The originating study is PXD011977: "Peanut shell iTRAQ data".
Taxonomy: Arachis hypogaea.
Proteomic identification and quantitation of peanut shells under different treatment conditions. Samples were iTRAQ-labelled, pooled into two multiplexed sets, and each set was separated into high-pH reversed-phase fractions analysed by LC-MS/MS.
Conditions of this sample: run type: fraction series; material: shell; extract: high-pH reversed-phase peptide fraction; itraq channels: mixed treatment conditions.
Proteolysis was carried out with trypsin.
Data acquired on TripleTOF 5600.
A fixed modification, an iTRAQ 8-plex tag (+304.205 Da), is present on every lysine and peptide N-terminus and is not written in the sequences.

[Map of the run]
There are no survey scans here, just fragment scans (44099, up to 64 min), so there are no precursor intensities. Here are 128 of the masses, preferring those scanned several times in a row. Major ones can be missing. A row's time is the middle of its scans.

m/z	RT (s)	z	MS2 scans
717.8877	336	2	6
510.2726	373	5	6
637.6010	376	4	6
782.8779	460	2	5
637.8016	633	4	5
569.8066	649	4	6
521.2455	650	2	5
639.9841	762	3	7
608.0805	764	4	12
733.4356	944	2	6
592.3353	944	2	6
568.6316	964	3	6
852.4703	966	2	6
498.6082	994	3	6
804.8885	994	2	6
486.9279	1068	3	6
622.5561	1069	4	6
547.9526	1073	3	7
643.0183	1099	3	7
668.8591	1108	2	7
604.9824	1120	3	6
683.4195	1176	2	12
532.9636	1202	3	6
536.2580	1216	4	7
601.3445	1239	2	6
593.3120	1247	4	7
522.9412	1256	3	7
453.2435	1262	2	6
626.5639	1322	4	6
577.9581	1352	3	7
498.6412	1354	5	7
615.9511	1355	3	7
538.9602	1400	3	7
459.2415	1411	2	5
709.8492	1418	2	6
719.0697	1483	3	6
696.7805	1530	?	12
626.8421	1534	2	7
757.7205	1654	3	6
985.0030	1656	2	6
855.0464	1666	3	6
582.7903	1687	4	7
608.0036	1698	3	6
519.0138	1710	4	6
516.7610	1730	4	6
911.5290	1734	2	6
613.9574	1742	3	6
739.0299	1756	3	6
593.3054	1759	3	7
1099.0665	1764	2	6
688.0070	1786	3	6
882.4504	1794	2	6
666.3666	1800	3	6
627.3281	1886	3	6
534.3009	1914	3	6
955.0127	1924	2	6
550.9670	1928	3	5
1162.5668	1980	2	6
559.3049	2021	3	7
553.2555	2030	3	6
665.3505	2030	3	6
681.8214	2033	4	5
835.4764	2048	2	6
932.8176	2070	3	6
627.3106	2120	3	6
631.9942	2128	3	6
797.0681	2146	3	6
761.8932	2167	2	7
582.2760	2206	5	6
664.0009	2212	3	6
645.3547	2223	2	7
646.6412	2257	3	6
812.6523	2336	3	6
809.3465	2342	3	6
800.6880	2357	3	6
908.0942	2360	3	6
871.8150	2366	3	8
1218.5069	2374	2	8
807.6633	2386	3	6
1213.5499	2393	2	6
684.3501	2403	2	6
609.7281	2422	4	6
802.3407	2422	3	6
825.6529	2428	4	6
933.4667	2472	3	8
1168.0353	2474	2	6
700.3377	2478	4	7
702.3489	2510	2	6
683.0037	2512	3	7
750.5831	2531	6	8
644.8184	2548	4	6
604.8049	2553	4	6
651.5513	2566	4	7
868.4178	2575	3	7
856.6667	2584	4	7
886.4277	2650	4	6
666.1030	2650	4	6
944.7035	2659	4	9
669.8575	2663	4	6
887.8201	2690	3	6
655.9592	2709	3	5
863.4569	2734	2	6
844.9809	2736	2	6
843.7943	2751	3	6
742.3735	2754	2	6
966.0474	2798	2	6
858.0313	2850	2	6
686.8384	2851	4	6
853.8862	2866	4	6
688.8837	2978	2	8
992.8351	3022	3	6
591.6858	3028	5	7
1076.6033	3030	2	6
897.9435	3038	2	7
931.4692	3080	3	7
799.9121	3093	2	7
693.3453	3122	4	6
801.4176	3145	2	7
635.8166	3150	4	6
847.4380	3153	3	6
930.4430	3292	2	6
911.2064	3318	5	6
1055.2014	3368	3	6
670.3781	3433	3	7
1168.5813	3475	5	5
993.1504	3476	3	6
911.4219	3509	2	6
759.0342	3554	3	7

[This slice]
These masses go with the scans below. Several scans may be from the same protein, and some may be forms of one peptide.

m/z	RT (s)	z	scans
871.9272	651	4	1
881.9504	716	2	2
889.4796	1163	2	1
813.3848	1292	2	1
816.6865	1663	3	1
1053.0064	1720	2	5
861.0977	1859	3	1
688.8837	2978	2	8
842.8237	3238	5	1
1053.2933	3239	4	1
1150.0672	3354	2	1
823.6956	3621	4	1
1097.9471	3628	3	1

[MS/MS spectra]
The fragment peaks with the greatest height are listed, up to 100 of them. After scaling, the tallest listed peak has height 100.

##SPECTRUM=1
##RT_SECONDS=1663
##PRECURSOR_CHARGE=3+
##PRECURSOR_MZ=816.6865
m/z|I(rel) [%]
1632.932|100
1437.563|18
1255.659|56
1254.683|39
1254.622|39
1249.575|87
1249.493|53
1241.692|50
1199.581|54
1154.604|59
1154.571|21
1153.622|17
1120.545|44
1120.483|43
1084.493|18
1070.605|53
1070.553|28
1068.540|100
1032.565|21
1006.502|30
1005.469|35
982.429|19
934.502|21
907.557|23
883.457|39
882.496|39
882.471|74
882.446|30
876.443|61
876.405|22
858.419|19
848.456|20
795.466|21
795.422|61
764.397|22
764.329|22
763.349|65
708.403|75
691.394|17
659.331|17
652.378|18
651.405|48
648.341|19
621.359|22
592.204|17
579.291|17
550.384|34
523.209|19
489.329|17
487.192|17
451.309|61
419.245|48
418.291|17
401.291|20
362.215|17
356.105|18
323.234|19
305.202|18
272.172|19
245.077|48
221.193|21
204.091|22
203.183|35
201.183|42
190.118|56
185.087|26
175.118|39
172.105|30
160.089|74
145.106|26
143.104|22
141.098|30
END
What it could be: {"NNDDLEDEMGESSGSYIIR": 0.99}
Matched peaks:
  175.118 y1
  401.291 y3
  708.403 y6
  795.422 y7
  882.471 y8
  1068.540 y10
  1199.581 y11
  763.349 b4
  876.443 b5
  1005.469 b6
  858.419 b5-H2O

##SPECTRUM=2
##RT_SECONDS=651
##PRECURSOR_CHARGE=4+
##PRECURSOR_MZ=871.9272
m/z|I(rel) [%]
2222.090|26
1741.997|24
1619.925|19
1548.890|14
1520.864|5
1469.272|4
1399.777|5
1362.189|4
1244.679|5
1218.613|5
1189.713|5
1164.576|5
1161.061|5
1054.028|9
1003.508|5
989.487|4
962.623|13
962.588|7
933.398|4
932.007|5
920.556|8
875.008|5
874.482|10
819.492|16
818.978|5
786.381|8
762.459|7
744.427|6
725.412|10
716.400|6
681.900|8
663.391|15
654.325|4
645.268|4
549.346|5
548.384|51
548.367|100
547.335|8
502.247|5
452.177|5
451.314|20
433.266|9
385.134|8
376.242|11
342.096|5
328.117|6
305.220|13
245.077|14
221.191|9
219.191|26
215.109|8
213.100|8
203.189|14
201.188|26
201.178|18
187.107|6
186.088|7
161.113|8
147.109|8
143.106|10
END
What it could be: {"AGPKPESSSVAQDDEDVDETGVDPK": 0.99}
Matched peaks:
  451.314 y1
  548.367 y2
  663.391 y3
  762.459 y4
  819.492 y5
  1164.576 y8
  376.242 b1
  433.266 b2
  962.623 b4
  681.900 b8^2
  725.412 b9^2
  1548.890 b10
  1619.925 b11
  874.482 b12^2
  932.007 b13^2
  1054.028 b15^2
  2222.090 b16
  1161.061 b17^2
  1218.613 b18^2
  716.400 b9-H2O^2
  187.107 internal SV
  245.077 internal DE

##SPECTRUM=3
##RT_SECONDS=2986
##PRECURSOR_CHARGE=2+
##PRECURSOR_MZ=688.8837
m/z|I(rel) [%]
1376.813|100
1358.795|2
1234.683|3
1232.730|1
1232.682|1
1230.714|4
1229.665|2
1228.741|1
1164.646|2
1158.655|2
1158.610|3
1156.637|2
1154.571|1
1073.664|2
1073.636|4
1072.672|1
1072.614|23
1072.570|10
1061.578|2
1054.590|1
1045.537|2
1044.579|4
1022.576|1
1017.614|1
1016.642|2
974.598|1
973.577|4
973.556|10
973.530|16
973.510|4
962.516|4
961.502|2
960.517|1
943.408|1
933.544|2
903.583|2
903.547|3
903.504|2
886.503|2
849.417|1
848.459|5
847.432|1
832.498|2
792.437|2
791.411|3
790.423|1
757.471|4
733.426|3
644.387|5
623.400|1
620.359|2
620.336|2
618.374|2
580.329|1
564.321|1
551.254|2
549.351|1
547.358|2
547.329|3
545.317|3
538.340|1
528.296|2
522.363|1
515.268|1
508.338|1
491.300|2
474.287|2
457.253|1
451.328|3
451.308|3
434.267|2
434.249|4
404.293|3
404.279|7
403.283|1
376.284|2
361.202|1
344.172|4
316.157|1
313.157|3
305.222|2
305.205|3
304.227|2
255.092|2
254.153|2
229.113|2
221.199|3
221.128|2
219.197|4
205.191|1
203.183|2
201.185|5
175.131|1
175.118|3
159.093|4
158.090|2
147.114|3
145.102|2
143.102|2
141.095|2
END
What it could be: {"VEIWAIWR": 0.60}
Matched peaks:
  175.118 y1
  361.202 y2
  474.287 y3
  545.317 y4
  973.530 y7
  404.279 b1
  832.498 b4
  158.090 y1-NH3
  344.172 y2-NH3
  457.253 y3-NH3
  528.296 y4-NH3
  376.284 a1
  1376.813 p
  159.093 immonium W

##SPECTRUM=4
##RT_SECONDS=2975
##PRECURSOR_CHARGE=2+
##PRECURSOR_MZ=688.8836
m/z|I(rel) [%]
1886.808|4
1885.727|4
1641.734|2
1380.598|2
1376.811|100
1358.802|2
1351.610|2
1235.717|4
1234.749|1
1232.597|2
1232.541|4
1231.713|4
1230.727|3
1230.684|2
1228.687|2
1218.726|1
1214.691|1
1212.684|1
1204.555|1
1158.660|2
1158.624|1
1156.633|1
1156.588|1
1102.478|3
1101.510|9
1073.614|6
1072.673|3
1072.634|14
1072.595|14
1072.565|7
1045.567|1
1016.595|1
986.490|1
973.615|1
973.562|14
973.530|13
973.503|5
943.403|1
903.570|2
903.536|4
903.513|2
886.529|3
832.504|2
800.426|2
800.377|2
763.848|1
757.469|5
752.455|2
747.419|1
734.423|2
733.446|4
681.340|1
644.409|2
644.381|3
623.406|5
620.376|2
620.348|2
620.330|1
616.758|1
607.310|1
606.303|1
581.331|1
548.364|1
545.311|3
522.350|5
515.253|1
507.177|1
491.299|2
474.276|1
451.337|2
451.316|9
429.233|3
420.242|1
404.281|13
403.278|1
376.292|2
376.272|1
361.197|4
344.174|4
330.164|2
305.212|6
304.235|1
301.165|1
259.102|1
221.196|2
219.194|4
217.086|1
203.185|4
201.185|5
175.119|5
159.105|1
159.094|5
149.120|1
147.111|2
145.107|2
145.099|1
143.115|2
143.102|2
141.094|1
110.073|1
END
What it could be: {"VEIWAIWR": 0.55}
Matched peaks:
  175.119 y1
  361.197 y2
  474.276 y3
  545.311 y4
  973.530 y7
  404.281 b1
  903.513 b5
  1016.595 b6
  344.174 y2-NH3
  376.292 a1
  159.094 immonium W
  305.212 whole tag

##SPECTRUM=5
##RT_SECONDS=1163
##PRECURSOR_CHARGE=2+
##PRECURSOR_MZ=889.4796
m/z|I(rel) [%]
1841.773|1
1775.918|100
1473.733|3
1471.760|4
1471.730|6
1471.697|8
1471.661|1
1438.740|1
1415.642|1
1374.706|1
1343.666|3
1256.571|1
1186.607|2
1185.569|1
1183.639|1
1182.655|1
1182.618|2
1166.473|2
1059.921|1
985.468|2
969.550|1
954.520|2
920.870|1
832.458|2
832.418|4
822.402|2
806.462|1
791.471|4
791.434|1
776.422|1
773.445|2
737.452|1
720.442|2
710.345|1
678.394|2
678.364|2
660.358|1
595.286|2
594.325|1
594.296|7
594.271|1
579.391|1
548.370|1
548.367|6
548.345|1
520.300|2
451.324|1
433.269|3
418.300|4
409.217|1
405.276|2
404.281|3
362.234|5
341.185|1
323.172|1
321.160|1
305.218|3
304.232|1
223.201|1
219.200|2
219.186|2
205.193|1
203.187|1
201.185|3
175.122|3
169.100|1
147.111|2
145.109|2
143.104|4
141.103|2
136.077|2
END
What it could be: {"VYGISYPDQK": 0.90}
Matched peaks:
  451.324 y1
  791.471 y4
  954.520 y5
  1374.706 y9
  404.281 b1
  737.452 b4
  773.445 y4-H2O
  806.462 b5-H2O
  969.550 b6-H2O
  136.077 immonium Y
Probably co-isolated: GASASIYLDNAAYR (2+), giving y3 409.217, b2 433.269, b3 520.300, y5 594.296, y12 1343.666

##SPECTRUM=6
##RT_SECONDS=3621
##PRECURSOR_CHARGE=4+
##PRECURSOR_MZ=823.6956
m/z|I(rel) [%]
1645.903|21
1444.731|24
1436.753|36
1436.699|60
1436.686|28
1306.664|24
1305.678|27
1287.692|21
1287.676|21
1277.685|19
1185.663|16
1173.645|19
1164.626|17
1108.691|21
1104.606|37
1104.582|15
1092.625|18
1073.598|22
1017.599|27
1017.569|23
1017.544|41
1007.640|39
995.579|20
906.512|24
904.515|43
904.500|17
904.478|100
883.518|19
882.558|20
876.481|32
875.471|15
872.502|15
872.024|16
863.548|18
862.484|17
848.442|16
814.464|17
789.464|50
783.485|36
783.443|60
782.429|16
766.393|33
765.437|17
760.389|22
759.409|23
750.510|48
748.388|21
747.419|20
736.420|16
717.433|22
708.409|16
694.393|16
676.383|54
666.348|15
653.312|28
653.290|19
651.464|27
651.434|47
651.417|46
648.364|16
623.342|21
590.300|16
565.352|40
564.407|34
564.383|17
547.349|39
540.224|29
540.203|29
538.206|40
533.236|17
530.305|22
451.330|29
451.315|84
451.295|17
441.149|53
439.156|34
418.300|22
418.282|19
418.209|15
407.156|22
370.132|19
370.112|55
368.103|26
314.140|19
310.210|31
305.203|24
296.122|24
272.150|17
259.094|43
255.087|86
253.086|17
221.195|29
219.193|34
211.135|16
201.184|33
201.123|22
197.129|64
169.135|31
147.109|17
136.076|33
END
What it could be: {"LEELDLSSNMLPVLPDTIGSLVSLK": 0.99}
Matched peaks:
  451.315 y1
  564.407 y2
  651.434 y3
  750.510 y4
  1007.640 y7
  717.433 y11^2
  872.024 y14^2
  418.300 b1
  547.349 b2
  676.383 b3
  789.464 b4
  904.500 b5
  1017.569 b6
  1104.606 b7
  1305.678 b9
  1436.699 b10
  1185.663 y20-H2O^2
  1173.645 b8-H2O
  1287.676 b9-H2O
  1277.685 a9
  310.210 internal LPV
  623.342 internal PVLPDT

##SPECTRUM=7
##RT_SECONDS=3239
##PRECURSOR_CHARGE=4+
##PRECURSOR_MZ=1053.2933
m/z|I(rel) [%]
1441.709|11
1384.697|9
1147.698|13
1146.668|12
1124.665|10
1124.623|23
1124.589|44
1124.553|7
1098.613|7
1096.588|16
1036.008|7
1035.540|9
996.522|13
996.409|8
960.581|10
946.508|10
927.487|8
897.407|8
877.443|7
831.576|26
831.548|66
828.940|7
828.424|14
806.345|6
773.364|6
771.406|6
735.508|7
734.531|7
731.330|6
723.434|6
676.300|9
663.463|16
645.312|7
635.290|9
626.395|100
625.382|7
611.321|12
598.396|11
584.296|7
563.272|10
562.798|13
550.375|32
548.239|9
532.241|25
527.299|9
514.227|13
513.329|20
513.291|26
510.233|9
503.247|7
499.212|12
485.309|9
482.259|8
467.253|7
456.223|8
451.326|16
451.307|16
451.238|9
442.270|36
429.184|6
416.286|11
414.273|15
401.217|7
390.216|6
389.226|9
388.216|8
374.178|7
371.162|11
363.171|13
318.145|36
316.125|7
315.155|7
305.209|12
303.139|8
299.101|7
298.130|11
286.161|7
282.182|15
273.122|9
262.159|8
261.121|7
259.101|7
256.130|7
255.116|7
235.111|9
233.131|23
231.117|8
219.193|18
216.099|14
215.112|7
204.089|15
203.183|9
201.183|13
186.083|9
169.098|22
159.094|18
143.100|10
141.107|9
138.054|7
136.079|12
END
What it could be: {"HALPSGEGAPYGVDISTGGIANSFTNFVWEPAIVK": 0.90}
Matched peaks:
  451.307 y1
  550.375 y2
  663.463 y3
  831.548 y5
  416.286 y5^2
  960.581 y6
  1146.668 y7
  442.270 b1
  626.395 b3
  723.434 b4
  996.522 b7
  1124.589 b9
  562.798 b9^2
  611.321 b10^2
  1384.697 b11
  1441.709 b12
  828.424 b14^2
  1036.008 b19^2
  1035.540 b8-H2O
  414.273 a1
  485.309 a2
  598.396 a3
  1096.588 a9
  499.212 internal PSGEGA
  159.094 immonium W
  305.209 whole tag

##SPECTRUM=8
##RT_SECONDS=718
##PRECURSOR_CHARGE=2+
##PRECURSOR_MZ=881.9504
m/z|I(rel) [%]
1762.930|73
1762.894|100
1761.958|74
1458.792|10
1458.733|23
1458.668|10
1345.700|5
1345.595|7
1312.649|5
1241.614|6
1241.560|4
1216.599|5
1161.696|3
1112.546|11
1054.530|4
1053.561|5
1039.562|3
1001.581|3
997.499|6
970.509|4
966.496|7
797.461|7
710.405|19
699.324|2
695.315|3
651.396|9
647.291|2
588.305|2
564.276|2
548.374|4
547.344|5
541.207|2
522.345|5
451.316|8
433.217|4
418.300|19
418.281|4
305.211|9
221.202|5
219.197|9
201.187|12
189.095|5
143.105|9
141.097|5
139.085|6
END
What it could be: {"LEYSAEDEAK": 0.99}
Matched peaks:
  451.316 y1
  522.345 y2
  651.396 y3
  966.496 y6
  1216.599 y8
  418.300 b1
  547.344 b2
  710.405 b3
  997.499 b6
  1112.546 b7
  1241.560 b8
  1762.930 p
  305.211 whole tag

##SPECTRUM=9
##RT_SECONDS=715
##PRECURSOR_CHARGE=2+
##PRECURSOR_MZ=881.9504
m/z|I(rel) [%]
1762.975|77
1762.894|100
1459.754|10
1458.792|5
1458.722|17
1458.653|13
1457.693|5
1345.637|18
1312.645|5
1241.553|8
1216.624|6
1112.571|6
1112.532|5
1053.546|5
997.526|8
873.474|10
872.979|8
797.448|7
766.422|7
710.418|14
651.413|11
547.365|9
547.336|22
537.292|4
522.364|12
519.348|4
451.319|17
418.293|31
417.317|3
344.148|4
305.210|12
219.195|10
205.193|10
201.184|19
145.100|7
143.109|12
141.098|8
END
The same precursor as scan 8 and at about the same time. Recurring here: scan 8's b1, b2, b3, b7, y1 and y8.
What it could be: {"LEYSAEDEAK": 0.99}
Matched peaks:
  451.319 y1
  522.364 y2
  651.413 y3
  766.422 y4
  1053.546 y7
  1216.624 y8
  1345.637 y9
  418.293 b1
  547.336 b2
  710.418 b3
  797.448 b4
  997.526 b6
  1112.532 b7
  1312.645 b9
  519.348 a2
  872.979 p-H2O^2
  873.474 p-NH3^2

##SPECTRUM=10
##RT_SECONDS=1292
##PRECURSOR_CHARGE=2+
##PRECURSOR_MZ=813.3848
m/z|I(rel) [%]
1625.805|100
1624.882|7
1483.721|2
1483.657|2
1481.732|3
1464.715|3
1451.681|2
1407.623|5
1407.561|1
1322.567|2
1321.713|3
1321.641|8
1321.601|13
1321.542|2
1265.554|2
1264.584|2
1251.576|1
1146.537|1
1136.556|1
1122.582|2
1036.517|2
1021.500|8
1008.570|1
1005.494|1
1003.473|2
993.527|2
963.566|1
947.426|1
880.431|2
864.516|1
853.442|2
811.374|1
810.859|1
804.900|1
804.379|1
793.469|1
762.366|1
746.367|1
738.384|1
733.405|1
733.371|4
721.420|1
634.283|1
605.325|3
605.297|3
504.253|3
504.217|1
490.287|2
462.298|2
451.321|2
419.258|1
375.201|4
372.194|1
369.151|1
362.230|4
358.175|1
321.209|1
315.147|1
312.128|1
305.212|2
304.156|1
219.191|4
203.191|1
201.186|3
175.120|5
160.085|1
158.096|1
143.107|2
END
What it could be: {"GGADQFIEEAER": 0.99}
Matched peaks:
  175.120 y1
  304.156 y2
  375.201 y3
  746.367 y6
  1021.500 y8
  1264.584 y11
  362.230 b1
  419.258 b2
  490.287 b3
  605.325 b4
  733.371 b5
  880.431 b6
  993.527 b7
  1122.582 b8
  1451.681 b11
  358.175 y3-NH3
  1003.473 y8-H2O
  462.298 a3
  804.900 p-NH3^2
  1625.805 p
  305.212 whole tag

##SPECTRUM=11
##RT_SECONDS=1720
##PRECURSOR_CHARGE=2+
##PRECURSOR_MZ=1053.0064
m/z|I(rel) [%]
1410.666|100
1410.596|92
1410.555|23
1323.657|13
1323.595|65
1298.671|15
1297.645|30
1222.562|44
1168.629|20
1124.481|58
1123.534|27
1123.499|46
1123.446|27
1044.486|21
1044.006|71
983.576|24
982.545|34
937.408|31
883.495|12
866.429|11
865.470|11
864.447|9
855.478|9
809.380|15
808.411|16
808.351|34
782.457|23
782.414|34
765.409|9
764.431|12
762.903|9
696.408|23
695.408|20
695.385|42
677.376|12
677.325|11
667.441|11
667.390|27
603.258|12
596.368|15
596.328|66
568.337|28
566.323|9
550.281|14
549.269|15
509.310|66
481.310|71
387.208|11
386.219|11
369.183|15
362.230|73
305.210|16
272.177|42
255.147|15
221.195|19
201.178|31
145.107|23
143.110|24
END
What it could be: {"GFSVSTVGEEMQYNPR": 0.99}
Matched peaks:
  272.177 y2
  386.219 y3
  549.269 y4
  677.325 y5
  937.408 y7
  1123.499 y9
  1222.562 y10
  1323.595 y11
  362.230 b1
  509.310 b2
  596.328 b3
  695.408 b4
  883.495 b6
  982.545 b7
  1168.629 b9
  1297.645 b10
  255.147 y2-NH3
  369.183 y3-NH3
  603.258 y10-NH3^2
  764.431 b5-H2O
  865.470 b6-H2O
  1410.666 b11-H2O
  481.310 a2
  568.337 a3
  1044.006 p-H2O^2
  1044.486 p-NH3^2

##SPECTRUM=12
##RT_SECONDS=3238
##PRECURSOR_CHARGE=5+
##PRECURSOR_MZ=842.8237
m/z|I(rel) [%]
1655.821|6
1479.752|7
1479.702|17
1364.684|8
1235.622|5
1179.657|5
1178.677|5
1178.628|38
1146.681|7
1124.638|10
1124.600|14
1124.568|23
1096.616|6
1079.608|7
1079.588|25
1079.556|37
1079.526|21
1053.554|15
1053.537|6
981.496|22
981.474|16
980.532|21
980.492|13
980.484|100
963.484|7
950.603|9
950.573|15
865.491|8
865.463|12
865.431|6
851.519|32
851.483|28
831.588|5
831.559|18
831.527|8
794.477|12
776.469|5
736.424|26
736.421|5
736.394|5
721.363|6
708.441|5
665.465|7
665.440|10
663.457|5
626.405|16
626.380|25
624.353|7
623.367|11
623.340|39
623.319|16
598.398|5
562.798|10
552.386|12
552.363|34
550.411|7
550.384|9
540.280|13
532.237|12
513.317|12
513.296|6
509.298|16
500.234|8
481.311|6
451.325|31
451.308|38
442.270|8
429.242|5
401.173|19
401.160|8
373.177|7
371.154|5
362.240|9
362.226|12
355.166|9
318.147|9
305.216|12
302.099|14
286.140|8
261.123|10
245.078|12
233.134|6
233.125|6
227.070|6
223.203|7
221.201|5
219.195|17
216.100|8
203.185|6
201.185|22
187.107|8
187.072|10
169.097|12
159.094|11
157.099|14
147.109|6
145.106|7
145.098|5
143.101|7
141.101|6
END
Same neutral mass as scan 7, at another charge and at about the same time. Recurring here: that scan's b1, b3, b9, b9^2, y2, y5 and y7.
What it could be: {"HALPSGEGAPYGVDISTGGIANSFTNFVWEPAIVK": 0.90}
Matched peaks:
  451.325 y1
  550.384 y2
  831.559 y5
  1146.681 y7
  623.367 y8^2
  442.270 b1
  513.317 b2
  626.380 b3
  362.226 b4^2
  1053.554 b8
  1124.600 b9
  562.798 b9^2
  721.363 b12^2
  1655.821 b14
  598.398 a3
  159.094 immonium W
Probably co-isolated: GFNIEDVVGEDVVGELTK (3+), giving b2 509.298, y2 552.363, b3 623.340, b4 736.424, b5 865.463, y6 950.573, b6 980.492, b7 1079.556, b8 1178.628

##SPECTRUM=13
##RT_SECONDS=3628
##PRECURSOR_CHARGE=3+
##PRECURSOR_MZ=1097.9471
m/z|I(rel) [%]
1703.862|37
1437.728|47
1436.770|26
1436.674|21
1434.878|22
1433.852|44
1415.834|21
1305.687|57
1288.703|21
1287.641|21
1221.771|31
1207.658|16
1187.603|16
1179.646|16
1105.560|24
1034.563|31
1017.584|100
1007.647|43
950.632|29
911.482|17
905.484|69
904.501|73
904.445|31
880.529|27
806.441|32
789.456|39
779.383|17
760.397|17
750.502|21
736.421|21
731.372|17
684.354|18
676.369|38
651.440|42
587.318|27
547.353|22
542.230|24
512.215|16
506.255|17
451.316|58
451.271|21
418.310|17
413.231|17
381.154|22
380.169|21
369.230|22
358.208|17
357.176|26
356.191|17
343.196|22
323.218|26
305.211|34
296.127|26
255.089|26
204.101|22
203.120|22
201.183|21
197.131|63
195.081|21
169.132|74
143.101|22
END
The same neutral mass as scan 6, at another charge and at about the same time. The peaks in common include that scan's b4, b5, b6, b9, y1, y3, y4 and y7.
What it could be: {"LEELDLSSNMLPVLPDTIGSLVSLK": 0.99}
Matched peaks:
  451.316 y1
  651.440 y3
  750.502 y4
  950.632 y6
  1007.647 y7
  1221.771 y9
  1433.852 y11
  676.369 b3
  789.456 b4
  904.501 b5
  1017.584 b6
  1305.687 b9
  1415.834 y11-H2O
  305.211 whole tag

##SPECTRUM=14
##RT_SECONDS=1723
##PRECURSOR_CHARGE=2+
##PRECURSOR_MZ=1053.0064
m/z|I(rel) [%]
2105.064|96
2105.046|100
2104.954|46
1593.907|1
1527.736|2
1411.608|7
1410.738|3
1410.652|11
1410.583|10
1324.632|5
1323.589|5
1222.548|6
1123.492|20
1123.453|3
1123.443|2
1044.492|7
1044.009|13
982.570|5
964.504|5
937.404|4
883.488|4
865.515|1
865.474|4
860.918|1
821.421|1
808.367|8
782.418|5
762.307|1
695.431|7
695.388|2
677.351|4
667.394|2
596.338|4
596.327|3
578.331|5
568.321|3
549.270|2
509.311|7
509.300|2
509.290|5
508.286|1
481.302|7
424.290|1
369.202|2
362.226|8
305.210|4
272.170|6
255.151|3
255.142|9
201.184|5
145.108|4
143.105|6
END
The same precursor as scan 11 and at about the same time. The peaks in common include that scan's b3, b6, y2, y4, y7, y9, y10 and y11.
What it could be: {"GFSVSTVGEEMQYNPR": 0.99}
Matched peaks:
  272.170 y2
  549.270 y4
  808.367 y6
  937.404 y7
  1123.492 y9
  1222.548 y10
  1323.589 y11
  1410.652 y12
  509.300 b2
  596.338 b3
  883.488 b6
  982.570 b7
  255.142 y2-NH3
  578.331 b3-H2O
  865.474 b6-H2O
  481.302 a2
  1044.009 p-H2O^2
  1044.492 p-NH3^2
  305.210 whole tag

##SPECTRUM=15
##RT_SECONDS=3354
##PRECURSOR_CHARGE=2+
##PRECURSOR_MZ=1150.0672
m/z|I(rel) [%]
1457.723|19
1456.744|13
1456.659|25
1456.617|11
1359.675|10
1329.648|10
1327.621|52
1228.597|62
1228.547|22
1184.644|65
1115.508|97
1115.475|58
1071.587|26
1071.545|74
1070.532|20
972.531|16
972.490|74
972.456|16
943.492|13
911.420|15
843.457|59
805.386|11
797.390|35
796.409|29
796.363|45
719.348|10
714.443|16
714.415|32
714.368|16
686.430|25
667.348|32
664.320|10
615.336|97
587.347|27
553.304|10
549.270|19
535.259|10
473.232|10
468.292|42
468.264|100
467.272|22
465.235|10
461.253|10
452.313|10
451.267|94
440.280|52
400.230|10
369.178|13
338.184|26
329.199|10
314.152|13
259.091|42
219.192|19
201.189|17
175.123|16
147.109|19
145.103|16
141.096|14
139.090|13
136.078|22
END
What it could be: {"YFVEEVIGFDETDLYR": 0.99}
Matched peaks:
  338.184 y2
  451.267 y3
  667.348 y5
  911.420 y7
  1115.508 y9
  1228.597 y10
  664.320 y11^2
  615.336 b2
  714.415 b3
  843.457 b4
  972.490 b5
  1071.587 b6
  1184.644 b7
  549.270 y4-NH3
  440.280 a1
  587.347 a2
  686.430 a3
  259.091 internal EE
  136.078 immonium Y

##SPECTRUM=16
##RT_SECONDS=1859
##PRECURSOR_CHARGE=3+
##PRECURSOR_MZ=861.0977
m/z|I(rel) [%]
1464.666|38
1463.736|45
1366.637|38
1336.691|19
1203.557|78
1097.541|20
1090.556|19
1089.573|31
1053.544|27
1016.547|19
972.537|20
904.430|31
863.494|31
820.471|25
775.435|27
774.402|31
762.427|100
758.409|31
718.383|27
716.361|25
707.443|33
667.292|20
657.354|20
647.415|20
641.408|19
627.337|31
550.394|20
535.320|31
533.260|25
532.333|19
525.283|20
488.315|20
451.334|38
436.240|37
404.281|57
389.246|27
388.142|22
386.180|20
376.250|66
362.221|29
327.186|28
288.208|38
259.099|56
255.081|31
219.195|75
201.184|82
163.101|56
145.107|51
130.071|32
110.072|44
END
What it could be: {"TAGLDTPGTPYGGWEGSNVELR": 0.90}
Matched peaks:
  288.208 y2
  774.402 y7
  1203.557 y11
  1366.637 y12
  647.415 b4
  762.427 b5
  863.494 b6

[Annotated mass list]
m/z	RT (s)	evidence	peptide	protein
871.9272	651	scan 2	AGPKPESSSVAQDDEDVDETGVDPK	NAC-A/B domain-containing protein (A0A444YQD3)
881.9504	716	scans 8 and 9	LEYSAEDEAK	threonine--tRNA ligase (A0A445D857)
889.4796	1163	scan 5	VYGISYPDQK	threonine--tRNA ligase (A0A445D857)
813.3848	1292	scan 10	GGADQFIEEAER	3-hydroxy-3-methylglutaryl coenzyme A reductase (A0A445C4E1)
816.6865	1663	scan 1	NNDDLEDEMGESSGSYIIR	Sucrose-phosphate synthase (A0A445EMT6)
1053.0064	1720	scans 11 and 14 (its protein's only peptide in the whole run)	GFSVSTVGEEMQYNPR	persulfide dioxygenase (A0A445CHM7) (rests on one peptide)
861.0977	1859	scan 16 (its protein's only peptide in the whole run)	TAGLDTPGTPYGGWEGSNVELR	Alpha-L-arabinofuranosidase B arabinose-binding domain-containing protein (A0A445A9K8) (rests on one peptide)
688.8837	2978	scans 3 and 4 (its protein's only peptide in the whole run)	VEIWAIWR (uncertain)	RNase H type-1 domain-containing protein (A0A444Z527), if the peptide is right (rests on one peptide)
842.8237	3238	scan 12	HALPSGEGAPYGVDISTGGIANSFTNFVWEPAIVK	3-hydroxy-3-methylglutaryl coenzyme A reductase (A0A445C4E1)
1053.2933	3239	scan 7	HALPSGEGAPYGVDISTGGIANSFTNFVWEPAIVK	3-hydroxy-3-methylglutaryl coenzyme A reductase (A0A445C4E1)
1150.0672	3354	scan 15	YFVEEVIGFDETDLYR	Sucrose-phosphate synthase (A0A445EMT6)
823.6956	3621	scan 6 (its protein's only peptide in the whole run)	LEELDLSSNMLPVLPDTIGSLVSLK	Disease resistance R13L4/SHOC-2-like LRR domain-containing protein (A0A444WV47) (rests on one peptide)
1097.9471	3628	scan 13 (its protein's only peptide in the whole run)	LEELDLSSNMLPVLPDTIGSLVSLK	Disease resistance R13L4/SHOC-2-like LRR domain-containing protein (A0A444WV47) (rests on one peptide)

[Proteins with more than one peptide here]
- Scans 1 and 15: 2 peptides of Sucrose-phosphate synthase (Ahy_A01g001265, A0A445EMT6). These scans cover residues 41-56 and 240-258 of its 1057 residues.
- Scans 5, 8 and 9: 2 peptides of threonine--tRNA ligase (Ahy_A05g025339, A0A445D857). These scans cover residues 296-305 and 572-581 of its 714 residues.
- Scans 7, 10 and 12: 2 peptides of 3-hydroxy-3-methylglutaryl coenzyme A reductase (Ahy_A07g031576, A0A445C4E1). These scans cover residues 1011-1022 and 1103-1137 of its 1195 residues.